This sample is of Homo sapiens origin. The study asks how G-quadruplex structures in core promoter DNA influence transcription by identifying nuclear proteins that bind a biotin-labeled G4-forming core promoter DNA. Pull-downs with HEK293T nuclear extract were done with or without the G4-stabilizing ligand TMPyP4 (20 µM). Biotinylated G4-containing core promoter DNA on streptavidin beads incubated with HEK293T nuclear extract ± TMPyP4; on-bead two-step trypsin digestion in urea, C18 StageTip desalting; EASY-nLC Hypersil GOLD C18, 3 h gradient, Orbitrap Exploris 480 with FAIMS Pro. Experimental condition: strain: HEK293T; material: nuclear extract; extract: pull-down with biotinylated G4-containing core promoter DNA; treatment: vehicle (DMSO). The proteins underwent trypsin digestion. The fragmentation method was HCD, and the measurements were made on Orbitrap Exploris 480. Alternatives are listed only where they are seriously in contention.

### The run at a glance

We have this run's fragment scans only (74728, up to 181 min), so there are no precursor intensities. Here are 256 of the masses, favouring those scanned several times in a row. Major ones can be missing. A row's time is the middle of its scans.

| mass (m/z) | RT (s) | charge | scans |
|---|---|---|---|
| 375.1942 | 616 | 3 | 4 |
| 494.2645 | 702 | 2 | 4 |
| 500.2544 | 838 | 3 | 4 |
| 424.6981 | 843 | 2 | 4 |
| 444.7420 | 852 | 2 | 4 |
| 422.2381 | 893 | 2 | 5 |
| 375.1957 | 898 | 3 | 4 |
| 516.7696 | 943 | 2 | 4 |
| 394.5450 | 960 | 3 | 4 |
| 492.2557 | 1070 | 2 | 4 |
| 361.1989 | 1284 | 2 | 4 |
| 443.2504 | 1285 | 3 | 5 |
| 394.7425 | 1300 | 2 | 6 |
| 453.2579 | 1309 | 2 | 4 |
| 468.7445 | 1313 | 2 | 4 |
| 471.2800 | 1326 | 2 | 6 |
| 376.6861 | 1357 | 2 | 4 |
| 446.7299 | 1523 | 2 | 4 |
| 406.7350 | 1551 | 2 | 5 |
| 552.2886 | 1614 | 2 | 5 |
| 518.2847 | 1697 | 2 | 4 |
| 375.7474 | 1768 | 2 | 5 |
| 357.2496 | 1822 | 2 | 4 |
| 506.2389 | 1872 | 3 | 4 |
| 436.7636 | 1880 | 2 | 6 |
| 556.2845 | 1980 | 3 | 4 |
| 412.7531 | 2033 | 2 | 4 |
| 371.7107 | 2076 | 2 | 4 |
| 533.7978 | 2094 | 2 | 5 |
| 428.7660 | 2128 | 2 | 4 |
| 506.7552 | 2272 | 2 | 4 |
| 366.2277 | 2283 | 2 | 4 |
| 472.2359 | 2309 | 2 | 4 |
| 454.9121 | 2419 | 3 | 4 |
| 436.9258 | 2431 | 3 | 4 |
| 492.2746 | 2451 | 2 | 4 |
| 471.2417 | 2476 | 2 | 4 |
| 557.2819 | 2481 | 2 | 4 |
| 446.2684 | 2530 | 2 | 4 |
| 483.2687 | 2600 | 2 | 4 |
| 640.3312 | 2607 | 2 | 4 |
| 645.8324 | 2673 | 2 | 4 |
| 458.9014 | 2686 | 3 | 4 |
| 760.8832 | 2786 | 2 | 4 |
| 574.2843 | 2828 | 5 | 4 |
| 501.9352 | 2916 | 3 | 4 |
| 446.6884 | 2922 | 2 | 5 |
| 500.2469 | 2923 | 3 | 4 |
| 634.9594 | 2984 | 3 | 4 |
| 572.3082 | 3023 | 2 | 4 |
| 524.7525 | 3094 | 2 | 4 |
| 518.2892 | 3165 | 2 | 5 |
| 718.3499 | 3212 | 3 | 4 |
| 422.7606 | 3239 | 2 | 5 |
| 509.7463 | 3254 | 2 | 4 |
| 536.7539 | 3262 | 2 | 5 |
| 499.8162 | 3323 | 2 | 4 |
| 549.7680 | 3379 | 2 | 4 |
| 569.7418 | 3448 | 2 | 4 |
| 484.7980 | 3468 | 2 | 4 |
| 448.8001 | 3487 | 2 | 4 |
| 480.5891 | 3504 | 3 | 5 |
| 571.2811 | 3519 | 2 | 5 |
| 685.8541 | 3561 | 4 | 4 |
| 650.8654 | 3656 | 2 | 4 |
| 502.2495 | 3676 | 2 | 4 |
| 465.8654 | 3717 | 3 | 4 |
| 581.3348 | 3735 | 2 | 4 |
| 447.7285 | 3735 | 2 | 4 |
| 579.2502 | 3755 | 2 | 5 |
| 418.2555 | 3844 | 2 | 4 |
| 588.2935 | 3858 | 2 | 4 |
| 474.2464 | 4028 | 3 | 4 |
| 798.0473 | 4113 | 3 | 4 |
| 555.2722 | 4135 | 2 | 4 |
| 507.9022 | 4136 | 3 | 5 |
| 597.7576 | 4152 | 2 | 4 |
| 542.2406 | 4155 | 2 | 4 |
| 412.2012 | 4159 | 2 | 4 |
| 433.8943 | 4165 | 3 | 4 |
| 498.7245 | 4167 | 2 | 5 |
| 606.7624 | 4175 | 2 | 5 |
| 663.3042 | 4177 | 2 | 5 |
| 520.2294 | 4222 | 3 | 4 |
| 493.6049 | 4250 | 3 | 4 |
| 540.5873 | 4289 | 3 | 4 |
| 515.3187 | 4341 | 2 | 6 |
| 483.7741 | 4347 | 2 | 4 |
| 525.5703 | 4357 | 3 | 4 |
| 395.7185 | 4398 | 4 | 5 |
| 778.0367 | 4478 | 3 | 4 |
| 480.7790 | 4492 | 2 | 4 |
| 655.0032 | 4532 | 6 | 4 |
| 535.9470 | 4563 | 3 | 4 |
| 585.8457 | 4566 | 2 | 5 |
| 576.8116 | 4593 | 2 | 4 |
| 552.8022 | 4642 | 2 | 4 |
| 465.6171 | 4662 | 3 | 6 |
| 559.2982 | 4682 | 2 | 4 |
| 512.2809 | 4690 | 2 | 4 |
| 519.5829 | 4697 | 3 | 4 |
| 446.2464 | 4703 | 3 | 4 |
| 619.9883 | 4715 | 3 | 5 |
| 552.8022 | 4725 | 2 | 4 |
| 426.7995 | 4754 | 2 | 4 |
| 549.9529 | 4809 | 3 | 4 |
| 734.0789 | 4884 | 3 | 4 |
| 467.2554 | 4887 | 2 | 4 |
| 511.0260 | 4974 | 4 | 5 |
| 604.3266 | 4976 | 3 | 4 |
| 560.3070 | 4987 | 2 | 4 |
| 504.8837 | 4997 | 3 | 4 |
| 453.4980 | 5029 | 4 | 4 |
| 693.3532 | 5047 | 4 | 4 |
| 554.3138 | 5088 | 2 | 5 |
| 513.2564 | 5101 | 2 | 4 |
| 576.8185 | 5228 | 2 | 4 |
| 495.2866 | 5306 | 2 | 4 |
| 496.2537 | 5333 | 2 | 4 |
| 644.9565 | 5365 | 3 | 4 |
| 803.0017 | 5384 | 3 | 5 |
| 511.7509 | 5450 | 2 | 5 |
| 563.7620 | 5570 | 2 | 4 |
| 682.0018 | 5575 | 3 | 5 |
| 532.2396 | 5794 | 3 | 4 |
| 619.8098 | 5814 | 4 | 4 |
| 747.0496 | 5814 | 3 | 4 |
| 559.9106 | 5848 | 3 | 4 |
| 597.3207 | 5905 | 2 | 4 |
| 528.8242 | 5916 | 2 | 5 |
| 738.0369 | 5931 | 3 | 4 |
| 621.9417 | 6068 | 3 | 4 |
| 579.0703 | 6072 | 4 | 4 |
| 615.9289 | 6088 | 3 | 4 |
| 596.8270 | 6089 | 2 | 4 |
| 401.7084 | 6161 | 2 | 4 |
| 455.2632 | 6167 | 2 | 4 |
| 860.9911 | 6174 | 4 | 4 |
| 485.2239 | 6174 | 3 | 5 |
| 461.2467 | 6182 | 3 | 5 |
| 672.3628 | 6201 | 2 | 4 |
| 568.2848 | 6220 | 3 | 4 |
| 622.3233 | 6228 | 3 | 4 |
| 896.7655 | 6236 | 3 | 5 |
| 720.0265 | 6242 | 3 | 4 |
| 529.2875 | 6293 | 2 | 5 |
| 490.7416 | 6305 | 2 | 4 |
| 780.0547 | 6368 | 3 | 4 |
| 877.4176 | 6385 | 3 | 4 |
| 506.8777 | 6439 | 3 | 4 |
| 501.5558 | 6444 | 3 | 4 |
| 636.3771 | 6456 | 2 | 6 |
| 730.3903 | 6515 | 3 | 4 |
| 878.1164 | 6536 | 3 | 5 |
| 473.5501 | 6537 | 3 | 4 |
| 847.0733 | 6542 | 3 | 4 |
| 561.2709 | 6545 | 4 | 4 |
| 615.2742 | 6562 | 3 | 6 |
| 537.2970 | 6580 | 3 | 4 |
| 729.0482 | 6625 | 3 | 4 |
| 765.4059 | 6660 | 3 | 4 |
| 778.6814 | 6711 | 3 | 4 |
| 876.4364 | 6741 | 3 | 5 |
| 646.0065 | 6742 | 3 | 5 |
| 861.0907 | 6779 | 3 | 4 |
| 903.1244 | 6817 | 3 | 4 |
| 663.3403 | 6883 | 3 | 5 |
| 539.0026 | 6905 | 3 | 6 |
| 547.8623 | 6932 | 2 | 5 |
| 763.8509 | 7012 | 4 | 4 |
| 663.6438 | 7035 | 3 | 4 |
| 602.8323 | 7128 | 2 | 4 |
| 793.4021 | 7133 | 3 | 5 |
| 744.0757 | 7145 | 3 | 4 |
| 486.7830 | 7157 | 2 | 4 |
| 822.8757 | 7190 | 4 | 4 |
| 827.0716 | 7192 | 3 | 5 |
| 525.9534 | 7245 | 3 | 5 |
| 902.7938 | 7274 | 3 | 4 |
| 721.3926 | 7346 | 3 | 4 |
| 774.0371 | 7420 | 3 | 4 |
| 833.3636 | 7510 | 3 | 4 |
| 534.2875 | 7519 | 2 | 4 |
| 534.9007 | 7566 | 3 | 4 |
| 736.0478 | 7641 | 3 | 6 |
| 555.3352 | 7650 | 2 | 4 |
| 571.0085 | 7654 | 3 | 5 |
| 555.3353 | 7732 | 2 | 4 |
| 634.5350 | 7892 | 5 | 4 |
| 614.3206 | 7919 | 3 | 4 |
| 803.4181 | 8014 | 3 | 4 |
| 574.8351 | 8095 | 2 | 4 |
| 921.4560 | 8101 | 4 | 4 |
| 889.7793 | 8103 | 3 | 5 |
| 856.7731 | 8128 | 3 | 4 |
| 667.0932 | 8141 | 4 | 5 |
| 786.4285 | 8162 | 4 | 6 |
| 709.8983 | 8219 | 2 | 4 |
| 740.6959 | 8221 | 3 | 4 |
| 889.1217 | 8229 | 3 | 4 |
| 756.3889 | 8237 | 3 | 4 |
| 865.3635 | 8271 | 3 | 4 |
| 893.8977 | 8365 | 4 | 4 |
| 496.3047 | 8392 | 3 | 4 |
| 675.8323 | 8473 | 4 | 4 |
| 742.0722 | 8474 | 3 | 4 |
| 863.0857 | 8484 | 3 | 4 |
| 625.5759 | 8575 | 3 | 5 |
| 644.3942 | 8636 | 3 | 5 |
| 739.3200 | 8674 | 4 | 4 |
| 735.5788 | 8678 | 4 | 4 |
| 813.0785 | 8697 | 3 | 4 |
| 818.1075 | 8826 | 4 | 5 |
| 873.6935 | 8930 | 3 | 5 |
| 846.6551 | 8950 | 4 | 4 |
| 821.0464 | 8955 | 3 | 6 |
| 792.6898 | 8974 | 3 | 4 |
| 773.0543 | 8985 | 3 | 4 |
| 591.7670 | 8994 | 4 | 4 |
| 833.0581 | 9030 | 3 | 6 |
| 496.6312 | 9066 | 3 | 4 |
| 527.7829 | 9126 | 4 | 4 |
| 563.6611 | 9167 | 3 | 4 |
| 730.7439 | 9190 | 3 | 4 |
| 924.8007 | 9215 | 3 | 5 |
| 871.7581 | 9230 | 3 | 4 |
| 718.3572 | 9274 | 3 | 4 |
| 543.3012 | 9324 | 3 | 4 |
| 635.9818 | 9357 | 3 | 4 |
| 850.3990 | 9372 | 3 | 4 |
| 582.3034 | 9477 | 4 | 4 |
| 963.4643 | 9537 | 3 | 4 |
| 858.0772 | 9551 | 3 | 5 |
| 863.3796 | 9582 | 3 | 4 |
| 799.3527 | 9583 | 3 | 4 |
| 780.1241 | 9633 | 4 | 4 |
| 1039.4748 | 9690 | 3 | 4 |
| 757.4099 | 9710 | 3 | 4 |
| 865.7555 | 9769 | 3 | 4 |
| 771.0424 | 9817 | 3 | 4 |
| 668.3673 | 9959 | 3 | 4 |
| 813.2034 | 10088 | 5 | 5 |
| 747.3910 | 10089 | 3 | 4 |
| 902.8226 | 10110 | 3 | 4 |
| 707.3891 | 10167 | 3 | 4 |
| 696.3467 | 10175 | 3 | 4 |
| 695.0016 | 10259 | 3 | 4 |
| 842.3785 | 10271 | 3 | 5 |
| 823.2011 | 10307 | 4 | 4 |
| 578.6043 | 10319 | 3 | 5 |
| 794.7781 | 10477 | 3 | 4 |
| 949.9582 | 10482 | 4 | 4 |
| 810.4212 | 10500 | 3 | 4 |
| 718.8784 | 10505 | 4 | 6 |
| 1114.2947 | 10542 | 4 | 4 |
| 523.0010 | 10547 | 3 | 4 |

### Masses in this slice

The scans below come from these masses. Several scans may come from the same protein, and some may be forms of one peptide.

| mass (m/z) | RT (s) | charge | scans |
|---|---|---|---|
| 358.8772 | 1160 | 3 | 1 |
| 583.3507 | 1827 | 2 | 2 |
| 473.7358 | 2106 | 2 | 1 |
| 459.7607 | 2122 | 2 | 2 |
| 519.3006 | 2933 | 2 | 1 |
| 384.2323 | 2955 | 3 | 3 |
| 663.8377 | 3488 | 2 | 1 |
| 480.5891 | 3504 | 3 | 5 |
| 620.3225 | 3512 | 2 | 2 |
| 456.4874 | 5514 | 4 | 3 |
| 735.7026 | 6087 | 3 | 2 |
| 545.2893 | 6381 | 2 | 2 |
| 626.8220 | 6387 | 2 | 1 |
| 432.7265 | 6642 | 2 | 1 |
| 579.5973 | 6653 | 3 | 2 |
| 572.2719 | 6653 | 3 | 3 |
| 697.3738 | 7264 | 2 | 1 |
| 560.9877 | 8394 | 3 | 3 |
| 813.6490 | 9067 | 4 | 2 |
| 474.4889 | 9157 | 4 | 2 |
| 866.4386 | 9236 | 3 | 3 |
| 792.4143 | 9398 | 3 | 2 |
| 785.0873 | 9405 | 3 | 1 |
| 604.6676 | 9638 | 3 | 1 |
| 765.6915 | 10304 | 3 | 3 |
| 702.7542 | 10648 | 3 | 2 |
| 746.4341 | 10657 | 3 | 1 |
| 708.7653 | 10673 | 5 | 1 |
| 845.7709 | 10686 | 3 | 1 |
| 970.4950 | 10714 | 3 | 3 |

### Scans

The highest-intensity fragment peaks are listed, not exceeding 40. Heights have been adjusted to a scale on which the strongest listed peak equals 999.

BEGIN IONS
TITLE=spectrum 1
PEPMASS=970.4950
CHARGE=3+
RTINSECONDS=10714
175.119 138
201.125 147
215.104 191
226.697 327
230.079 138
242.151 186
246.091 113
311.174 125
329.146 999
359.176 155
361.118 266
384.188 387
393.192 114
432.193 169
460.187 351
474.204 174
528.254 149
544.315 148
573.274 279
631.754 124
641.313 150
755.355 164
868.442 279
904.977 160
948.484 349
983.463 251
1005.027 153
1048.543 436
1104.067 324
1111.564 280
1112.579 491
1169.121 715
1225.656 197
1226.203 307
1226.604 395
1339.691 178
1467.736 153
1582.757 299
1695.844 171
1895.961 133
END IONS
Top hit: VDNMIIQSISLLDQLDKDINTFSMR
Confidence: 99%
Source protein: Nucleolar protein 56 (NOP56, O00567)
Fragment matches: 175.119 -> y1+ | 201.125 -> internal SI | 215.104 -> b2+ | 230.079 -> internal DN | 242.151 -> internal IQ | 246.091 -> internal NM | 329.146 -> b3+ | 359.176 -> internal NMI | 361.118 -> internal DNM | 393.192 -> y3+ | 432.193 -> a4+ | 460.187 -> b4+ | 474.204 -> internal DNMI | 573.274 -> b5+ | 641.313 -> y5+ | 755.355 -> y6+ | 868.442 -> y7+ | 904.977 -> y15++ | 948.484 -> y16++ | 983.463 -> y8+ | 1005.027 -> y17++ | 1048.543 -> y18++ | 1104.067 -> y19-NH3++ | 1111.564 -> y9+ | 1112.579 -> y19++ | 1169.121 -> y20++ | 1225.656 -> y21++ | 1226.604 -> y10+ | 1339.691 -> y11+ | 1467.736 -> y12+ | 1582.757 -> y13+ | 1695.844 -> y14+ | 1895.961 -> y16+

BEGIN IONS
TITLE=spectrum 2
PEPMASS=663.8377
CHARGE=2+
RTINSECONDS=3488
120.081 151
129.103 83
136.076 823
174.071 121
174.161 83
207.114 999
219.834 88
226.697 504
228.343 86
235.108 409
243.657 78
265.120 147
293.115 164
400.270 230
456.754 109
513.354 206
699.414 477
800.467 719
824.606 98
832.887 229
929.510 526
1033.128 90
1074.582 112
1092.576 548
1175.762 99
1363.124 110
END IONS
Top hit: SFYETGEIPRK
Confidence: 99%
Source protein: Nucleolar protein 56 (NOP56, O00567)
Fragment matches: 120.081 -> imm. F | 129.103 -> y1-H2O+ | 136.076 -> imm. Y | 207.114 -> a2+ | 235.108 -> b2+ | 265.120 -> internal YE-CO | 293.115 -> internal YE | 400.270 -> y3+ | 513.354 -> y4+ | 699.414 -> y6+ | 800.467 -> y7+ | 929.510 -> y8+ | 1092.576 -> y9+

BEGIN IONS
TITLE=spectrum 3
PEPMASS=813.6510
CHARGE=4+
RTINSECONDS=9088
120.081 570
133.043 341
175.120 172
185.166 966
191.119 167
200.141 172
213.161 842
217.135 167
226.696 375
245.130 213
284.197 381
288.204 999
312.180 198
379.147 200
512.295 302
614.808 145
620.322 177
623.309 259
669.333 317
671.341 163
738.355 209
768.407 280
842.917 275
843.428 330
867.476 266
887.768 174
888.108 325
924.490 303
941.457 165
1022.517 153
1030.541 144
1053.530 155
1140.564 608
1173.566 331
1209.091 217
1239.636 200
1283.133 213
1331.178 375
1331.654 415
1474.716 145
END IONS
Top hit: LVAFC(+57.02)PFASSQVALENANAVSEGVVHEDLR plus a sodium ion in place of a proton (+21.982 Da), site not determined
Confidence: 90%
Source protein: Nucleolar protein 56 (NOP56, O00567)
Fragment matches: 120.081 -> imm. F | 133.043 -> imm. C(cam) | 175.120 -> y1+ | 185.166 -> a2+ | 213.161 -> b2+ | 217.135 -> internal PF-CO | 245.130 -> internal PF | 284.197 -> b3+ | 288.204 -> y2+ | 379.147 -> internal AFC(+57.02) | 620.322 -> y11++ | 669.333 -> y5+ | 768.407 -> y6+ | 867.476 -> y7+ | 887.768 -> y25+++ | 888.108 -> y25+++ iso1 | 924.490 -> y8+ | 1022.517 -> y19++ | 1053.530 -> y9+ | 1140.564 -> y10+ | 1173.566 -> y22++ | 1209.091 -> y23++ | 1239.636 -> y11+

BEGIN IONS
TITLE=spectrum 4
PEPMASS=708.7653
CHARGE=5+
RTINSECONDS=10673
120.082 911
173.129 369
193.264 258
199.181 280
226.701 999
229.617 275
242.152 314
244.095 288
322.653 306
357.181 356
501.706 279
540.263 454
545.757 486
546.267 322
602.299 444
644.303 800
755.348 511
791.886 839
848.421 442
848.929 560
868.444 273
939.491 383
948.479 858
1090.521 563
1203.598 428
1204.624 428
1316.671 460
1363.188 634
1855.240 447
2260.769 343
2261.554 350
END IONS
Against scan 1, this peptide measures about 630.33 Da heavier. Recurring here: scan 1's y6+, y7+ and y16++. Moved by the same mass: scan 1's b4+ to 1090.521 (b9+ here), b5+ to 1203.598 (b10+ here).
Top hit: FNVNRVDNMIIQSISLLDQLDKDINTFSMR
Confidence: 90%
Source protein: Nucleolar protein 56 (NOP56, O00567)
Fragment matches: 120.082 -> imm. F | 242.152 -> internal IQ | 540.263 -> y4+ | 545.757 -> b9++ | 602.299 -> b10++ | 755.348 -> y6+ | 791.886 -> y13++ | 848.421 -> y14++ | 848.929 -> y14++ iso1 | 868.444 -> y7+ | 939.491 -> y16-H2O++ | 948.479 -> y16++ | 1090.521 -> b9+ | 1203.598 -> b10+ | 1316.671 -> b11+

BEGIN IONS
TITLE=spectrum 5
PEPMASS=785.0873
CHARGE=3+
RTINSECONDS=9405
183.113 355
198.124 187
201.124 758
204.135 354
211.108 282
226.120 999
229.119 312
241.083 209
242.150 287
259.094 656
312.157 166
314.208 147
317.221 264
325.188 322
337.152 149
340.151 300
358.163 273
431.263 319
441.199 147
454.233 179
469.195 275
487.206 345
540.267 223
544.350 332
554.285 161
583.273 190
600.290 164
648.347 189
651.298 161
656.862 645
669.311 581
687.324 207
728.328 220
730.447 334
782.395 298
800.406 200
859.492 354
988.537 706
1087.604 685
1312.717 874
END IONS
Top hit: EVEEISLLQPQVEESVLNLGK
Confidence: 99%
Source protein: Nucleolar protein 56 (NOP56, O00567)
Fragment matches: 198.124 -> internal QP-CO | 201.124 -> a2+ | 204.135 -> y2+ | 211.108 -> b2-H2O+ | 226.120 -> internal QP | 229.119 -> b2+ | 241.083 -> internal EE-H2O | 242.150 -> internal LQ | 259.094 -> internal EE | 314.208 -> internal ISL | 317.221 -> y3+ | 325.188 -> internal PQV | 340.151 -> b3-H2O+ | 358.163 -> b3+ | 431.263 -> y4+ | 454.233 -> internal PQVE | 469.195 -> b4-H2O+ | 487.206 -> b4+ | 544.350 -> y5+ | 583.273 -> internal PQVEE | 600.290 -> b5+ | 648.347 -> y12-NH3++ | 656.862 -> y12++ | 669.311 -> b6-H2O+ | 687.324 -> b6+ | 730.447 -> y7+ | 782.395 -> b7-H2O+ | 800.406 -> b7+ | 859.492 -> y8+ | 988.537 -> y9+ | 1087.604 -> y10+ | 1312.717 -> y12+

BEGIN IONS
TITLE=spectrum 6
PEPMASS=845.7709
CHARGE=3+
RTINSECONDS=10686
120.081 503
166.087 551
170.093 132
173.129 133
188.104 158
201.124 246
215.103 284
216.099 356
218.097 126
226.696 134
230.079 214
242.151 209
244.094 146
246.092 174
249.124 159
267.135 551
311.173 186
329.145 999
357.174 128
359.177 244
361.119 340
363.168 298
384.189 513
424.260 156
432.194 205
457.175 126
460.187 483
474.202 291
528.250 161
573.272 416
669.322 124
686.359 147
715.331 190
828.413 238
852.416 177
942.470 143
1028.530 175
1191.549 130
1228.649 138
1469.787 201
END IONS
Against scan 1, this peptide measures about 374.17 Da lighter. The peaks in common include that scan's b2+, b3+, b4+ and b5+. Shifted by that mass: scan 1's y5+ to 267.135 (y2+ here), y10+ to 852.416 (y7+ here).
Top hit: VDNMIIQSISLLDQLDKDINTF
Confidence: 90%
Source protein: Nucleolar protein 56 (NOP56, O00567)
Fragment matches: 120.081 -> imm. F | 166.087 -> y1+ | 173.129 -> internal SI-CO | 188.104 -> internal QS-CO | 201.124 -> internal SI | 215.103 -> b2+ | 216.099 -> internal QS | 218.097 -> internal NM-CO | 230.079 -> internal DN | 242.151 -> internal IQ | 244.094 -> internal DQ | 246.092 -> internal NM | 249.124 -> y2-H2O+ | 267.135 -> y2+ | 329.145 -> b3+ | 359.177 -> internal NMI | 361.119 -> internal DNM | 363.168 -> y3-H2O+ | 432.194 -> a4+ | 460.187 -> b4+ | 474.202 -> internal DNMI | 573.272 -> b5+ | 686.359 -> b6+ | 852.416 -> y7+ | 1191.549 -> y10-NH3+

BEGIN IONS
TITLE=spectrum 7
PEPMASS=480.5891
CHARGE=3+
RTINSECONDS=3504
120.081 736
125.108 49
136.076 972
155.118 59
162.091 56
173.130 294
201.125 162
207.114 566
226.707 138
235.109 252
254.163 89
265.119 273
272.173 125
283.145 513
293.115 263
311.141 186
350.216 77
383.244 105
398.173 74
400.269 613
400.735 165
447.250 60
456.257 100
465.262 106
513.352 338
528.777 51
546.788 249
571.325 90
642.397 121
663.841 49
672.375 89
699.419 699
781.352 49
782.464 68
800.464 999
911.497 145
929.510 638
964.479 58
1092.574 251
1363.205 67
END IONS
Against scan 2, this peptide measures about 113.08 Da heavier. Recurring here: scan 2's y3+, y4+, y6+, y7+, y8+ and y9+.
Top hit: LSFYETGEIPRK
Confidence: 99%
Source protein: Nucleolar protein 56 (NOP56, O00567)
Fragment matches: 120.081 -> imm. F | 136.076 -> imm. Y | 173.130 -> a2+ | 201.125 -> b2+ | 207.114 -> internal SF-CO | 235.109 -> internal SF | 254.163 -> internal PR | 265.119 -> internal YE-CO | 283.145 -> internal FY-CO | 293.115 -> internal YE | 311.141 -> internal FY | 350.216 -> y6++ | 383.244 -> y3-NH3+ | 398.173 -> internal SFY | 400.269 -> y3+ | 400.735 -> y7++ | 456.257 -> y8-H2O++ | 465.262 -> y8++ | 513.352 -> y4+ | 546.788 -> y9++ | 642.397 -> y5+ | 663.841 -> y11++ | 699.419 -> y6+ | 782.464 -> y7-H2O+ | 800.464 -> y7+ | 911.497 -> y8-H2O+ | 929.510 -> y8+ | 1092.574 -> y9+

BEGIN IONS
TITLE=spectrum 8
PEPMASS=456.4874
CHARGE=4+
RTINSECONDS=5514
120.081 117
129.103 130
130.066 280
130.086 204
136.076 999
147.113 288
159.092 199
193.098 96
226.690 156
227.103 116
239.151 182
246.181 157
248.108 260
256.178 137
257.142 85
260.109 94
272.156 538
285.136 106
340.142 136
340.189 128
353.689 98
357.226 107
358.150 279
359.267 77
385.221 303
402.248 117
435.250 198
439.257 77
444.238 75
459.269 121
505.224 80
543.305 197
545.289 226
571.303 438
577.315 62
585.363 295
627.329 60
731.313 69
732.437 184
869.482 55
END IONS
Top hit: VREWYGYHFPELVK
Confidence: 99%
Source protein: Nucleolar protein 56 (NOP56, O00567)
Fragment matches: 120.081 -> imm. F | 129.103 -> y1-H2O+ | 130.086 -> y1-NH3+ | 136.076 -> imm. Y | 147.113 -> y1+ | 159.092 -> imm. W | 227.103 -> internal PE | 239.151 -> b2-NH3+ | 246.181 -> y2+ | 256.178 -> b2+ | 257.142 -> internal HF-CO | 285.136 -> internal HF | 340.189 -> internal PEL | 357.226 -> a3+ | 358.150 -> internal GYH | 359.267 -> y3+ | 385.221 -> b3+ | 435.250 -> y7++ | 439.257 -> internal PELV | 505.224 -> internal GYHF | 543.305 -> a4+ | 545.289 -> y9++ | 571.303 -> b4+ | 585.363 -> y5+ | 732.437 -> y6+ | 869.482 -> y7+

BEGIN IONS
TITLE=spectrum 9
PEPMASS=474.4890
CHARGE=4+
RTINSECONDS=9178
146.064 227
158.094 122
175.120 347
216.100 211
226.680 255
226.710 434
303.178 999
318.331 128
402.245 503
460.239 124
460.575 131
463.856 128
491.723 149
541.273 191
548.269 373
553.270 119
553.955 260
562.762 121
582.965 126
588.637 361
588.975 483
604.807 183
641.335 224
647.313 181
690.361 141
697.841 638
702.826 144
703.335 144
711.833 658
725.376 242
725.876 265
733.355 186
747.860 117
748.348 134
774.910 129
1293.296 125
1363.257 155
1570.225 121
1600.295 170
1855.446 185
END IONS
Top hit: MSQVAPSLSALIGEAVGAR plus a calcium ion in place of two protons (+37.947 Da), site not determined
Confidence: 40%
Source protein: Nucleolar protein 56 (NOP56, O00567), if the peptide is right
Fragment matches: 158.094 -> y1-NH3+ | 175.120 -> y1+ | 303.178 -> y3+ | 402.245 -> y4+ | 541.273 -> y11++ | 641.335 -> y13++ | 725.376 -> y15++ | 725.876 -> y15++ iso1 | 774.910 -> y16++

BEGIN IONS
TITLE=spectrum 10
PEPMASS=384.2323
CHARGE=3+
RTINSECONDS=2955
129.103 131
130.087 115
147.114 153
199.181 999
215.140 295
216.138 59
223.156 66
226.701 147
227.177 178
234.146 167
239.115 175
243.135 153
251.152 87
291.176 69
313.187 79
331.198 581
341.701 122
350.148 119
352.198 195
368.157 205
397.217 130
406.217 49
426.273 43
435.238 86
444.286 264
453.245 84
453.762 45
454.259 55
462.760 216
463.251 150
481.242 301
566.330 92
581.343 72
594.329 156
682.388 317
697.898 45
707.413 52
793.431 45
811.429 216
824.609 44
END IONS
Top hit: LLLETHLPSK
Confidence: 99%
Source protein: Nucleolar protein 56 (NOP56, O00567)
Fragment matches: 129.103 -> y1-H2O+ | 130.087 -> y1-NH3+ | 147.114 -> y1+ | 199.181 -> a2+ | 215.140 -> internal LE-CO | 216.138 -> y2-H2O+ | 223.156 -> internal HL-CO | 227.177 -> b2+ | 234.146 -> y2+ | 239.115 -> internal TH | 243.135 -> internal LE | 251.152 -> internal HL | 291.176 -> y5++ | 313.187 -> y3-H2O+ | 331.198 -> y3+ | 341.701 -> y6++ | 350.148 -> internal ETH-H2O | 352.198 -> internal THL | 368.157 -> internal ETH | 397.217 -> y7-H2O++ | 406.217 -> y7++ | 426.273 -> y4-H2O+ | 435.238 -> internal HLPS | 444.286 -> y4+ | 453.762 -> y8-H2O++ | 462.760 -> y8++ | 481.242 -> internal LETH | 581.343 -> y5+ | 682.388 -> y6+ | 707.413 -> b6+ | 793.431 -> y7-H2O+ | 811.429 -> y7+

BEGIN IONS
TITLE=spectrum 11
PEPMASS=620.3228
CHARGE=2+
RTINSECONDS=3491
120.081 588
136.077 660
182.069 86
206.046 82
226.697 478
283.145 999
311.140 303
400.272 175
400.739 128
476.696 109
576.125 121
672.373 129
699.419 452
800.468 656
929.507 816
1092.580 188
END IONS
Relative to scan 2, the neutral mass is about 87.03 Da lighter. Recurring here: that scan's y3+, y6+, y7+, y8+ and y9+.
Top hit: FYETGEIPRK
Confidence: 99%
Source protein: Nucleolar protein 56 (NOP56, O00567)
Fragment matches: 120.081 -> imm. F | 136.077 -> imm. Y | 283.145 -> a2+ | 311.140 -> b2+ | 400.272 -> y3+ | 400.739 -> y7++ | 699.419 -> y6+ | 800.468 -> y7+ | 929.507 -> y8+ | 1092.580 -> y9+

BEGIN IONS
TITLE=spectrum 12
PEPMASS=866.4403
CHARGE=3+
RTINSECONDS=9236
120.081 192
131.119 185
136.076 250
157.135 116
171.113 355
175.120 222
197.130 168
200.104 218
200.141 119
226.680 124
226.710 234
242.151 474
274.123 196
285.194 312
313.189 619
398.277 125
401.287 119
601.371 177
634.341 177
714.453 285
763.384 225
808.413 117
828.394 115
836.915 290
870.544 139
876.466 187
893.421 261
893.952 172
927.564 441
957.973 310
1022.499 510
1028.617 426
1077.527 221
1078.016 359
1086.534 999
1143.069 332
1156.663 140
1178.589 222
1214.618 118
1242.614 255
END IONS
Top hit: none found

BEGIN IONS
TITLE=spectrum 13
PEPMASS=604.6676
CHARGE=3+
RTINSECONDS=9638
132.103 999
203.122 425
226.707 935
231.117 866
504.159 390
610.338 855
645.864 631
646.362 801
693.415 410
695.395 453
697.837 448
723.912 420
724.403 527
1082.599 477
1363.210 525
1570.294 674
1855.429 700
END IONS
Top hit: MVLLHVLFEHAVGYAL
Confidence: 99%
Source protein: Nucleolar protein 56 (NOP56, O00567)
Fragment matches: 132.103 -> y1+ | 203.122 -> a2+ | 231.117 -> b2+ | 610.338 -> b10++ | 645.864 -> b11++ | 646.362 -> b11++ iso1 | 693.415 -> b6+ | 695.395 -> b12++ | 723.912 -> b13++ | 1082.599 -> b9+

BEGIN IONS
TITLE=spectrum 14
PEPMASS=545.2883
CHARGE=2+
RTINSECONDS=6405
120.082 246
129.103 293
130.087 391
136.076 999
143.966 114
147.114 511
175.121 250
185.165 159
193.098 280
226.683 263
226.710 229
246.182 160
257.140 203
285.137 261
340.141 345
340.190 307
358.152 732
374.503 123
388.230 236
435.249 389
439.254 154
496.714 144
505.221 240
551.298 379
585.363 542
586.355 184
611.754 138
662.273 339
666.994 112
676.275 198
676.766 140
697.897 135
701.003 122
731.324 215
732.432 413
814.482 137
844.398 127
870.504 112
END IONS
Compared with scan 8, this peptide measures about 733.36 Da lighter. The peaks in common include that scan's y1+, y2+, y5+, y6+ and y7++.
Top hit: GYHFPELVK
Confidence: 99%
Source protein: Nucleolar protein 56 (NOP56, O00567)
Fragment matches: 120.082 -> imm. F | 129.103 -> y1-H2O+ | 130.087 -> y1-NH3+ | 136.076 -> imm. Y | 147.114 -> y1+ | 193.098 -> a2+ | 246.182 -> y2+ | 257.140 -> internal HF-CO | 285.137 -> internal HF | 340.141 -> b3-H2O+ | 340.190 -> internal PEL | 358.152 -> b3+ | 435.249 -> y7++ | 439.254 -> internal PELV | 505.221 -> b4+ | 585.363 -> y5+ | 731.324 -> b6+ | 732.432 -> y6+ | 844.398 -> b7+

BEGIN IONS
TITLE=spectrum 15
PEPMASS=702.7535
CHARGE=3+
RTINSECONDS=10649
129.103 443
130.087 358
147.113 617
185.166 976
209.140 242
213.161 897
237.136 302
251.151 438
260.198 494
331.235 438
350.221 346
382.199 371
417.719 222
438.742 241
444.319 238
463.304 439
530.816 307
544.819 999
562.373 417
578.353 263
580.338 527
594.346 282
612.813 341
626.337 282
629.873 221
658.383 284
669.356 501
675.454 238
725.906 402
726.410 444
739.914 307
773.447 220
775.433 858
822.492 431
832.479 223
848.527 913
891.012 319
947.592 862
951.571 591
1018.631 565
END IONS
Top hit: VLLHVLFEHAVGYALLALK
Confidence: 99%
Source protein: Nucleolar protein 56 (NOP56, O00567)
Fragment matches: 129.103 -> y1-H2O+ | 130.087 -> y1-NH3+ | 147.113 -> y1+ | 185.166 -> a2+ | 209.140 -> internal HV-CO | 213.161 -> b2+ | 237.136 -> internal HV | 251.151 -> internal LH | 260.198 -> y2+ | 331.235 -> y3+ | 350.221 -> internal LHV | 444.319 -> y4+ | 463.304 -> b4+ | 544.819 -> b9++ | 562.373 -> b5+ | 578.353 -> y11++ | 580.338 -> b10++ | 594.346 -> y16+++ | 629.873 -> b11++ | 658.383 -> b12++ | 675.454 -> b6+ | 739.914 -> b13++ | 775.433 -> b14++ | 848.527 -> y8+ | 891.012 -> y16++ | 947.592 -> y9+ | 951.571 -> b8+ | 1018.631 -> y10+

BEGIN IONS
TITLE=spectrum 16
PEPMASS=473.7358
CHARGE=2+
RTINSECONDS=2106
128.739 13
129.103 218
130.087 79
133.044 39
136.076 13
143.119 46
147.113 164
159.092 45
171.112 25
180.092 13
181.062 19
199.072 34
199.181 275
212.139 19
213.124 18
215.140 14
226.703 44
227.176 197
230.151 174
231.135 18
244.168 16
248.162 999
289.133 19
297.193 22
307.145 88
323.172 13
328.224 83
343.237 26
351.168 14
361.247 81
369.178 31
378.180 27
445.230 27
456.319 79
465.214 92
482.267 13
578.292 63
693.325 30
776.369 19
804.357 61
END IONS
Top hit: GLT(-18.01)DLSAC(+57.02)K
Confidence: 85%
Source protein: Nucleolar protein 56 (NOP56, O00567)
Fragment matches: 129.103 -> y1-H2O+ | 130.087 -> y1-NH3+ | 133.044 -> imm. C(cam) | 143.119 -> a2+ | 147.113 -> y1+ | 171.112 -> b2+ | 289.133 -> y2-H2O+ | 307.145 -> y2+ | 351.168 -> b4-H2O+ | 369.178 -> b4+ | 378.180 -> y3+ | 445.230 -> y8++ | 465.214 -> y4+ | 482.267 -> b5+ | 578.292 -> y5+ | 693.325 -> y6+ | 776.369 -> y7+

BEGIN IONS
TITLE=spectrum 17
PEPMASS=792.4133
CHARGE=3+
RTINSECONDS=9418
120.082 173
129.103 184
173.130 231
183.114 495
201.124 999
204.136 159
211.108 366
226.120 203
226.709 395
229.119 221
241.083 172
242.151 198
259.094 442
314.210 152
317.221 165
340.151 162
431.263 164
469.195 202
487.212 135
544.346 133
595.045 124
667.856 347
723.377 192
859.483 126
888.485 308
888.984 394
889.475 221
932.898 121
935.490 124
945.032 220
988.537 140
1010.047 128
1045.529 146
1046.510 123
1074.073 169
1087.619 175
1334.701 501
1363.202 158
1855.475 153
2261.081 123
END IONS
Top hit: no peptide assigned

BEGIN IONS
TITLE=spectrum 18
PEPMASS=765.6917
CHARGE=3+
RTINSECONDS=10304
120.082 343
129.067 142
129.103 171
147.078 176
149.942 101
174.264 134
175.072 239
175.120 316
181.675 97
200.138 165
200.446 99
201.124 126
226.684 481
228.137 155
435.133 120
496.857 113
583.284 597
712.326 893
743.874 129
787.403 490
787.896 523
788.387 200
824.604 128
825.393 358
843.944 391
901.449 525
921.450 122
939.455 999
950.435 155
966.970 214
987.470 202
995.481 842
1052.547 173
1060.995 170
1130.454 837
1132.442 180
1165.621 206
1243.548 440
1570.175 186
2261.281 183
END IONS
Top hit: SSMGMDISAIDLINIESFSSR, carrying a sodium ion in place of a proton (+21.982 Da) at an undetermined site
Confidence: 90%
Source protein: Nucleolar protein 56 (NOP56, O00567)
Fragment matches: 120.082 -> imm. F | 147.078 -> a2+ | 175.072 -> b2+ | 175.120 -> y1+ | 200.138 -> internal IN-CO | 201.124 -> internal IS | 228.137 -> internal IN | 583.284 -> y5+ | 712.326 -> y6+ | 743.874 -> y13++ | 787.403 -> y14++ | 843.944 -> y15++ | 901.449 -> y16++ | 921.450 -> y8-H2O+ | 939.455 -> y8+ | 966.970 -> y17++ | 995.481 -> y18++ | 1052.547 -> y9+ | 1060.995 -> y19++ | 1130.454 -> b11+ | 1165.621 -> y10+ | 1243.548 -> b12+

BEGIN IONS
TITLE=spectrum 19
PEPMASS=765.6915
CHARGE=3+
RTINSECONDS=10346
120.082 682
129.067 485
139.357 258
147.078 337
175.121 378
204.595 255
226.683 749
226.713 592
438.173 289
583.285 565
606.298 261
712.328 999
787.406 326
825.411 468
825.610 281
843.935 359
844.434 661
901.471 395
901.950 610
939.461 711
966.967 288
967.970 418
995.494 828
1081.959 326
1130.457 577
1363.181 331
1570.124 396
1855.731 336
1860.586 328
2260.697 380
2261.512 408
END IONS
The same precursor as scan 18. The peaks in common include scan 18's y1+, y5+, y6+, y8+, y14++, y15++, y17++ and y18++.
Top hit: SSMGMDISAIDLINIESFSSR and a sodium ion in place of a proton (+21.982 Da), position not fixed by the fragments
Confidence: 90%
Source protein: Nucleolar protein 56 (NOP56, O00567)
Fragment matches: 120.082 -> imm. F | 147.078 -> a2+ | 175.121 -> y1+ | 583.285 -> y5+ | 712.328 -> y6+ | 787.406 -> y14++ | 825.411 -> y7+ | 843.935 -> y15++ | 844.434 -> y15++ iso1 | 901.471 -> y16++ | 939.461 -> y8+ | 966.967 -> y17++ | 995.494 -> y18++ | 1130.457 -> b11+

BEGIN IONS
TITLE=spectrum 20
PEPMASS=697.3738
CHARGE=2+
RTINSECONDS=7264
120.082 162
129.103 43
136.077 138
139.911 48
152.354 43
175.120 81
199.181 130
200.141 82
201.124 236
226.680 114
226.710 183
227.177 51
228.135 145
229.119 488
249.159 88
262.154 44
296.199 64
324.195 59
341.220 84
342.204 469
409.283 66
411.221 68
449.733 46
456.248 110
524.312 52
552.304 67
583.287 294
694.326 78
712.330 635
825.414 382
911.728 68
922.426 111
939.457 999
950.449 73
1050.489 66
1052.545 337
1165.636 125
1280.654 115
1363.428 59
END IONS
Compared with scan 19, the neutral mass is about 901.32 Da lighter. Shared peaks include that scan's y1+, y5+, y6+, y7+ and y8+.
Top hit: IDLINIESFSSR
Confidence: 90%
Source protein: Nucleolar protein 56 (NOP56, O00567)
Fragment matches: 120.082 -> imm. F | 175.120 -> y1+ | 199.181 -> internal LI-CO | 200.141 -> internal IN-CO | 201.124 -> a2+ | 227.177 -> internal LI | 228.135 -> internal IN | 229.119 -> b2+ | 262.154 -> y2+ | 324.195 -> b3-H2O+ | 341.220 -> internal LIN | 342.204 -> b3+ | 456.248 -> internal DLIN | 552.304 -> b5-NH3+ | 583.287 -> y5+ | 694.326 -> y6-H2O+ | 712.330 -> y6+ | 825.414 -> y7+ | 922.426 -> y8-NH3+ | 939.457 -> y8+ | 1052.545 -> y9+ | 1165.636 -> y10+ | 1280.654 -> y11+

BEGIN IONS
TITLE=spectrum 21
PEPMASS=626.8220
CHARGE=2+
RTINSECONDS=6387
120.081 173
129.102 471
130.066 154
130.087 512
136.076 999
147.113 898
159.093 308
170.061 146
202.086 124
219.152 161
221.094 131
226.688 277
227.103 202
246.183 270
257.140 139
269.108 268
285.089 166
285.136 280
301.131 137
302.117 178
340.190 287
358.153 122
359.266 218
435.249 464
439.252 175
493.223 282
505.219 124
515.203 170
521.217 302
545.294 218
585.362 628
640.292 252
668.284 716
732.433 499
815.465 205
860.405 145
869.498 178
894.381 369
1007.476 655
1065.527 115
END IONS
Compared with scan 14, the neutral mass is about 163.07 Da heavier. Recurring here: scan 14's y1+, y2+, y5+, y6+ and y7++. Shifted by that mass: scan 14's b3+ to 521.217 (b4+ here), b4+ to 668.284 (b5+ here), b6+ to 894.381 (b7+ here), b7+ to 1007.476 (b8+ here).
Top hit: YGYHFPELVK
Confidence: 99%
Source protein: Nucleolar protein 56 (NOP56, O00567)
Fragment matches: 120.081 -> imm. F | 129.102 -> y1-H2O+ | 130.087 -> y1-NH3+ | 136.076 -> imm. Y | 147.113 -> y1+ | 221.094 -> b2+ | 227.103 -> internal PE | 246.183 -> y2+ | 257.140 -> internal HF-CO | 285.136 -> internal HF | 301.131 -> internal YH | 340.190 -> internal PEL | 358.153 -> internal GYH | 359.266 -> y3+ | 435.249 -> y7++ | 493.223 -> a4+ | 505.219 -> internal GYHF | 521.217 -> b4+ | 545.294 -> y9++ | 585.362 -> y5+ | 640.292 -> a5+ | 668.284 -> b5+ | 732.433 -> y6+ | 869.498 -> y7+ | 894.381 -> b7+ | 1007.476 -> b8+

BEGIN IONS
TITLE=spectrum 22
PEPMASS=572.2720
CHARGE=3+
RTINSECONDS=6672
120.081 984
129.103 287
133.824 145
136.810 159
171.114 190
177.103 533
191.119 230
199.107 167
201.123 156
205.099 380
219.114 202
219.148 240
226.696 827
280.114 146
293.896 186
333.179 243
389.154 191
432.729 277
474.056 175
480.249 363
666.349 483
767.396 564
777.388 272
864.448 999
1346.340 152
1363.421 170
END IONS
Top hit: IDC(+57.02)FSEVPTSVFGEK
Confidence: 90%
Source protein: Nucleolar protein 56 (NOP56, O00567)
Fragment matches: 120.081 -> imm. F | 129.103 -> y1-H2O+ | 171.114 -> internal PT-CO | 177.103 -> internal FG-CO | 199.107 -> internal PT | 201.123 -> a2+ | 205.099 -> internal FG | 333.179 -> y3+ | 389.154 -> b3+ | 432.729 -> y8++ | 480.249 -> y4+ | 666.349 -> y6+ | 767.396 -> y7+ | 864.448 -> y8+

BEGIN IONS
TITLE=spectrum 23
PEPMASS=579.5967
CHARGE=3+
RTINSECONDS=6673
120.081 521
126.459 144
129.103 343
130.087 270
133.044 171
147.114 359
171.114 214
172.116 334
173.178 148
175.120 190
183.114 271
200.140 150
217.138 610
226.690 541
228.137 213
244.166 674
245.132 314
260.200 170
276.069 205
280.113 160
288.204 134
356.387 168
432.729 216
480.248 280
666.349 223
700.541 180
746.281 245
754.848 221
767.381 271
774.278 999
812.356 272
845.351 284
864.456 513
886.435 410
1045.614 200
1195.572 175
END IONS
Against scan 22, the neutral mass is about 21.97 Da heavier. Shared peaks include scan 22's y4+, y6+, y8+ and y8++.
Top hit: IDC(+57.02)FSEVPTSVFGEK, carrying a sodium ion in place of a proton (+21.982 Da) at an undetermined site
Confidence: 90%
Source protein: Nucleolar protein 56 (NOP56, O00567)
Fragment matches: 120.081 -> imm. F | 129.103 -> y1-H2O+ | 130.087 -> y1-NH3+ | 133.044 -> imm. C(cam) | 147.114 -> y1+ | 432.729 -> y8++ | 480.248 -> y4+ | 666.349 -> y6+ | 746.281 -> a6+ | 754.848 -> y13++ | 774.278 -> b6+ | 812.356 -> y14++ | 864.456 -> y8+

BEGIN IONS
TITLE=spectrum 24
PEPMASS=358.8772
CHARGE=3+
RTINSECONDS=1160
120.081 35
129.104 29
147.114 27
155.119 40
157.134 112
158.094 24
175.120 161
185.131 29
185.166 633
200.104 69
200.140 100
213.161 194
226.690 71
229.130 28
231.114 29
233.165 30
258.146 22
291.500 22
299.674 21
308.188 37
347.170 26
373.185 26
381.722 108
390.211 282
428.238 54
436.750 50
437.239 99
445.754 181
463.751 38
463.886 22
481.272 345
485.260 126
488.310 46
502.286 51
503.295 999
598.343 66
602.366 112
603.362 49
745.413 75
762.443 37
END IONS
Top hit: LAQFIGNRR
Confidence: 99%
Source protein: Nucleolar protein 56 (NOP56, O00567)
Fragment matches: 120.081 -> imm. F | 157.134 -> a2+ | 158.094 -> y1-NH3+ | 175.120 -> y1+ | 185.131 -> b2+ | 299.674 -> y5-NH3++ | 308.188 -> y5++ | 347.170 -> internal AQF | 381.722 -> y6++ | 428.238 -> y3-NH3+ | 437.239 -> y7-NH3++ | 445.754 -> y7++ | 481.272 -> y8++ | 485.260 -> y4-NH3+ | 502.286 -> y4+ | 598.343 -> y5-NH3+ | 745.413 -> y6-NH3+ | 762.443 -> y6+

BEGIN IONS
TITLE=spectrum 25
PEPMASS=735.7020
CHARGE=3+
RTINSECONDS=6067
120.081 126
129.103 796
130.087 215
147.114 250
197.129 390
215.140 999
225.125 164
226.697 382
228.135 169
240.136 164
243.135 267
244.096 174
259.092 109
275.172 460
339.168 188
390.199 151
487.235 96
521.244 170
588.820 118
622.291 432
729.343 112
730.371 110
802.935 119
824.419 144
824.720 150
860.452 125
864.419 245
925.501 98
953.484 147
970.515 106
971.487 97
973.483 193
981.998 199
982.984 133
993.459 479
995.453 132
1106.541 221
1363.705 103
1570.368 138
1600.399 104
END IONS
Top hit: ELNEDKLEKLEELTMDGAK
Confidence: 99%
Source protein: Nucleolar protein 56 (NOP56, O00567)
Fragment matches: 129.103 -> y1-H2O+ | 130.087 -> y1-NH3+ | 147.114 -> y1+ | 215.140 -> a2+ | 225.125 -> b2-H2O+ | 228.135 -> internal LN | 243.135 -> b2+ | 244.096 -> internal NE | 259.092 -> internal EE | 275.172 -> y3+ | 339.168 -> b3-H2O+ | 390.199 -> y4+ | 521.244 -> y5+ | 622.291 -> y6+ | 729.343 -> b6+ | 730.371 -> y13-NH3++ | 802.935 -> y14++ | 824.419 -> b7-H2O+ | 860.452 -> y15++ | 864.419 -> y8+ | 971.487 -> b8+ | 973.483 -> y17-NH3++ | 981.998 -> y17++ | 993.459 -> y9+ | 1106.541 -> y10+ | 1363.705 -> y12+

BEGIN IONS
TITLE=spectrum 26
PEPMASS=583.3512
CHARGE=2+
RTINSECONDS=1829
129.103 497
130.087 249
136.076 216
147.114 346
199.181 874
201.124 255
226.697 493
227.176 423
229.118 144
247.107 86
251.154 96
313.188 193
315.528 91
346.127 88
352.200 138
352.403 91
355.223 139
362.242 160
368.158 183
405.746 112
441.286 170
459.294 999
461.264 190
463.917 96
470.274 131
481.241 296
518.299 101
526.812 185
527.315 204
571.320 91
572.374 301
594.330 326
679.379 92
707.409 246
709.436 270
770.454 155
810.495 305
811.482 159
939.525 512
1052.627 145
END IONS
Top hit: LLETHLPSKK
Confidence: 99%
Source protein: Nucleolar protein 56 (NOP56, O00567)
Fragment matches: 129.103 -> y1-H2O+ | 130.087 -> y1-NH3+ | 147.114 -> y1+ | 199.181 -> a2+ | 227.176 -> b2+ | 251.154 -> internal HL | 313.188 -> internal PSK | 352.200 -> internal THL | 355.223 -> y6++ | 362.242 -> y3+ | 368.158 -> internal ETH | 405.746 -> y7++ | 441.286 -> y4-H2O+ | 459.294 -> y4+ | 461.264 -> y8-H2O++ | 470.274 -> y8++ | 481.241 -> internal LETH | 518.299 -> y9-NH3++ | 526.812 -> y9++ | 527.315 -> y9++ iso1 | 572.374 -> y5+ | 594.330 -> b5+ | 707.409 -> b6+ | 709.436 -> y6+ | 810.495 -> y7+ | 939.525 -> y8+ | 1052.627 -> y9+

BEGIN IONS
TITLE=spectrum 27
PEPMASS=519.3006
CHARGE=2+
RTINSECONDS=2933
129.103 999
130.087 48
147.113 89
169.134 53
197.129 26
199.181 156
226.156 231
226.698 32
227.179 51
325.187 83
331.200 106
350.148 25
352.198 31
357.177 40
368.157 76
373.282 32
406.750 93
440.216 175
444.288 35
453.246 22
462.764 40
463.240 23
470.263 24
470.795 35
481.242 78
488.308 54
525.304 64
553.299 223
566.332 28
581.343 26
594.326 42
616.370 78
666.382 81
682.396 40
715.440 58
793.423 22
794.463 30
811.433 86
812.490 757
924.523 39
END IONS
Against scan 10, this peptide measures about 113.09 Da lighter. The peaks in common include that scan's b2+, y1+, y3+, y4+, y5+, y6+, y7+ and y8++. Shifted by that mass: scan 10's b6+ to 594.326 (b5+ here).
Top hit: LLETHLPSK
Confidence: 99%
Source protein: Nucleolar protein 56 (NOP56, O00567)
Fragment matches: 129.103 -> y1-H2O+ | 130.087 -> y1-NH3+ | 147.113 -> y1+ | 199.181 -> a2+ | 227.179 -> b2+ | 331.200 -> y3+ | 444.288 -> y4+ | 462.764 -> y8++ | 566.332 -> a5+ | 581.343 -> y5+ | 594.326 -> b5+ | 682.396 -> y6+ | 793.423 -> y7-H2O+ | 811.433 -> y7+ | 924.523 -> y8+

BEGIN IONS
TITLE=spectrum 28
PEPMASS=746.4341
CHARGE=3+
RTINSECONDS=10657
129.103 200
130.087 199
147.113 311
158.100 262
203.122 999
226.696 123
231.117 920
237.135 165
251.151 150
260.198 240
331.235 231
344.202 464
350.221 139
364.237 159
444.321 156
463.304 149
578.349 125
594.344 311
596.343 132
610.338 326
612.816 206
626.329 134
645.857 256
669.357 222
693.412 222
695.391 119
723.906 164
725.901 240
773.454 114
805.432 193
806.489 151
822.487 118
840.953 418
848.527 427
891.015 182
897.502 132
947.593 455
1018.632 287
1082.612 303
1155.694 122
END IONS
Compared with scan 15, the neutral mass is about 131.04 Da heavier. The peaks in common include that scan's y2+, y3+, y4+, y8+, y9+, y10+, y11++ and y16++. Moved by the same mass, divided by the ion's charge: that scan's b2+ to 344.202 (b3+ here), b4+ to 594.344 (b5+ here), b5+ to 693.412 (b6+ here), b8+ to 1082.612 (b9+ here), b9++ to 610.338 (b10++ here).
Top hit: MVLLHVLFEHAVGYALLALK
Confidence: 99%
Source protein: Nucleolar protein 56 (NOP56, O00567)
Fragment matches: 129.103 -> y1-H2O+ | 130.087 -> y1-NH3+ | 147.113 -> y1+ | 203.122 -> a2+ | 231.117 -> b2+ | 237.135 -> internal HV | 251.151 -> internal LH | 260.198 -> y2+ | 331.235 -> y3+ | 344.202 -> b3+ | 350.221 -> internal LHV | 364.237 -> internal LLH | 444.321 -> y4+ | 463.304 -> internal VLLH | 578.349 -> y11++ | 594.344 -> b5+ | 610.338 -> b10++ | 645.857 -> b11++ | 693.412 -> b6+ | 695.391 -> b12++ | 723.906 -> b13++ | 805.432 -> b14++ | 822.487 -> y15++ | 840.953 -> b15++ | 848.527 -> y8+ | 891.015 -> y16++ | 897.502 -> b16++ | 947.593 -> y9+ | 1018.632 -> y10+ | 1082.612 -> b9+ | 1155.694 -> y11+

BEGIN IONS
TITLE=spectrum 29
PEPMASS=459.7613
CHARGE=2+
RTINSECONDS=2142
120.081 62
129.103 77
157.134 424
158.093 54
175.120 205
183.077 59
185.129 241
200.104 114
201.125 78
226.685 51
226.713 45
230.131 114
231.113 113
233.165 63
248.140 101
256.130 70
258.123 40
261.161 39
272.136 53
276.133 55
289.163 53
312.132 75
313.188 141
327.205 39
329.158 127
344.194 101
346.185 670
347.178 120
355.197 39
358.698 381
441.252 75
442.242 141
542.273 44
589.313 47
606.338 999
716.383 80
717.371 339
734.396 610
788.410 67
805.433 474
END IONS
Relative to scan 24, the neutral mass is about 156.10 Da lighter. Recurring here: scan 24's b2+ and y1+. Shifted by that mass: that scan's y4+ to 346.185 (y3+ here), y6+ to 606.338 (y5+ here).
Top hit: LAQFIGNR
Confidence: 99%
Source protein: Nucleolar protein 56 (NOP56, O00567)
Fragment matches: 120.081 -> imm. F | 157.134 -> a2+ | 158.093 -> y1-NH3+ | 175.120 -> y1+ | 185.129 -> b2+ | 200.104 -> internal AQ | 233.165 -> internal FI-CO | 248.140 -> internal QF-CO | 261.161 -> internal FI | 272.136 -> y2-NH3+ | 276.133 -> internal QF | 289.163 -> y2+ | 313.188 -> b3+ | 329.158 -> y3-NH3+ | 346.185 -> y3+ | 442.242 -> b4-H2O+ | 589.313 -> y5-NH3+ | 606.338 -> y5+ | 717.371 -> y6-NH3+ | 734.396 -> y6+ | 788.410 -> y7-NH3+ | 805.433 -> y7+

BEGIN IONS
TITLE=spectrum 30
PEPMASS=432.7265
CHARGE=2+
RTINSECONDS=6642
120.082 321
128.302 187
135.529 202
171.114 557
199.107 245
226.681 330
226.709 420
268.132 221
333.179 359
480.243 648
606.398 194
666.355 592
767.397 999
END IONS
Compared with scan 22, this peptide measures about 850.36 Da lighter. Recurring here: scan 22's y3+, y4+, y6+ and y7+.
Top hit: PTSVFGEK
Confidence: 99%
Source protein: Nucleolar protein 56 (NOP56, O00567)
Fragment matches: 120.082 -> imm. F | 171.114 -> a2+ | 199.107 -> b2+ | 268.132 -> b3-H2O+ | 333.179 -> y3+ | 480.243 -> y4+ | 666.355 -> y6+ | 767.397 -> y7+

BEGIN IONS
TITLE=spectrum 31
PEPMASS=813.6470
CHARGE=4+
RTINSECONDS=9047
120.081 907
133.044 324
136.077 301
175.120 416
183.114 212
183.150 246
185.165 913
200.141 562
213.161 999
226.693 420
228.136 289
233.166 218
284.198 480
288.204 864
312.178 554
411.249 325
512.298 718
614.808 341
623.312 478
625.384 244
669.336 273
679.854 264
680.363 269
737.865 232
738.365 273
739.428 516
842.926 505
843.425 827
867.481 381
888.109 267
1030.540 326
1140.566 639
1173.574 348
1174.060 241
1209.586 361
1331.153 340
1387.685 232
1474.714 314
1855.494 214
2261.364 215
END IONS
Top hit: LVAFC(+57.02)PFASSQVALENANAVSEGVVHEDLR + a sodium ion in place of a proton (+21.982 Da) (site open)
Confidence: 40%
Source protein: Nucleolar protein 56 (NOP56, O00567), if the peptide is right
Fragment matches: 120.081 -> imm. F | 133.044 -> imm. C(cam) | 175.120 -> y1+ | 185.165 -> a2+ | 200.141 -> internal QV-CO | 213.161 -> b2+ | 228.136 -> internal QV | 284.198 -> b3+ | 288.204 -> y2+ | 669.336 -> y5+ | 1140.566 -> y10+ | 1173.574 -> y22++ | 1331.153 -> y25++

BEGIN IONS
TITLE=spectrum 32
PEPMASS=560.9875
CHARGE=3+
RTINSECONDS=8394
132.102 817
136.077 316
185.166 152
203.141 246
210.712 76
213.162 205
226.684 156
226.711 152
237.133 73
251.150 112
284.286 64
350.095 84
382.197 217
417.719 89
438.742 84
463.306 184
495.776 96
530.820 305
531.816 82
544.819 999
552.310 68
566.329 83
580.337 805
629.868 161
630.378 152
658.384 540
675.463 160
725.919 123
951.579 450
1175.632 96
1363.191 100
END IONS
Against scan 13, this peptide measures about 131.04 Da lighter. The peaks in common include that scan's y1+. Moved by the same mass, divided by the ion's charge: that scan's b9+ to 951.579 (b8+ here), b10++ to 544.819 (b9++ here), b11++ to 580.337 (b10++ here), b12++ to 629.868 (b11++ here), b13++ to 658.384 (b12++ here).
Top hit: VLLHVLFEHAVGYAL
Confidence: 99%
Source protein: Nucleolar protein 56 (NOP56, O00567)
Fragment matches: 132.102 -> y1+ | 136.077 -> imm. Y | 185.166 -> a2+ | 203.141 -> y2+ | 213.162 -> b2+ | 251.150 -> internal LH | 463.306 -> b4+ | 544.819 -> b9++ | 580.337 -> b10++ | 629.868 -> b11++ | 658.384 -> b12++ | 675.463 -> b6+ | 951.579 -> b8+

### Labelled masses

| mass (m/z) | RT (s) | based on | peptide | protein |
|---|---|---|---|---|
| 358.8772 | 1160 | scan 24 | LAQFIGNRR | NOP56 |
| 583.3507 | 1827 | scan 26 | LLETHLPSKK | NOP56 |
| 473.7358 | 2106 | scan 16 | GLT(-18.01)DLSAC(+57.02)K | NOP56 |
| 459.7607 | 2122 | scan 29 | LAQFIGNR | NOP56 |
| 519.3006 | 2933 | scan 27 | LLETHLPSK | NOP56 |
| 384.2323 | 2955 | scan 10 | LLLETHLPSK | NOP56 |
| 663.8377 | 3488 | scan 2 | SFYETGEIPRK | NOP56 |
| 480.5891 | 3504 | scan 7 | LSFYETGEIPRK | NOP56 |
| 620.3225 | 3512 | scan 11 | FYETGEIPRK | NOP56 |
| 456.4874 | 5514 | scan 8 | VREWYGYHFPELVK | NOP56 |
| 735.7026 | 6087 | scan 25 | ELNEDKLEKLEELTMDGAK | NOP56 |
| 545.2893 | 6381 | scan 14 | GYHFPELVK | NOP56 |
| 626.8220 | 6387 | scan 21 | YGYHFPELVK | NOP56 |
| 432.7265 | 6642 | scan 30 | PTSVFGEK | NOP56 |
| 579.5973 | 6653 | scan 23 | IDC(+57.02)FSEVPTSVFGEK with a sodium ion in place of a proton (+21.982 Da) (unlocalised) | NOP56 |
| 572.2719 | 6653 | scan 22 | IDC(+57.02)FSEVPTSVFGEK | NOP56 |
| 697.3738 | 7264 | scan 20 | IDLINIESFSSR | NOP56 |
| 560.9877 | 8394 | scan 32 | VLLHVLFEHAVGYAL | NOP56 |
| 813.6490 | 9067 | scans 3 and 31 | LVAFC(+57.02)PFASSQVALENANAVSEGVVHEDLR, carrying a sodium ion in place of a proton (+21.982 Da) at an undetermined site | NOP56 |
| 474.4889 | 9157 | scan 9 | MSQVAPSLSALIGEAVGAR and a calcium ion in place of two protons (+37.947 Da), position not fixed by the fragments (only a guess) | NOP56, if the peptide is right |
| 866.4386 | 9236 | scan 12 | unassigned | - |
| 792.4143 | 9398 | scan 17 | unassigned | - |
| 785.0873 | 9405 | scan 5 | EVEEISLLQPQVEESVLNLGK | NOP56 |
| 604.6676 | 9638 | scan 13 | MVLLHVLFEHAVGYAL | NOP56 |
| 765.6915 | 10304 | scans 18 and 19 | SSMGMDISAIDLINIESFSSR with a sodium ion in place of a proton (+21.982 Da) (unlocalised) | NOP56 |
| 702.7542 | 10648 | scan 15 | VLLHVLFEHAVGYALLALK | NOP56 |
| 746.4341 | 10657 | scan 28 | MVLLHVLFEHAVGYALLALK | NOP56 |
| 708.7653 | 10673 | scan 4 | FNVNRVDNMIIQSISLLDQLDKDINTFSMR | NOP56 |
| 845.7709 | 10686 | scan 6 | VDNMIIQSISLLDQLDKDINTF | NOP56 |
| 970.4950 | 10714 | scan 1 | VDNMIIQSISLLDQLDKDINTFSMR | NOP56 |

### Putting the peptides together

- Scans 1, 2, 3, 4, 5, 6, 7, 8, 10, 11, 13, 14, 15, 16, 18, 19, 20, 21, 22, 23, 24, 25, 26, 27, 28, 29, 30 and 32: 26 peptides of Nucleolar protein 56 (NOP56, O00567). These scans cover residues 1-41, 48-88, 135-143, 159-202, 213-240, 250-270, 382-396 and 405-416 of its 594 residues. Scans 9 and 31 may belong here too.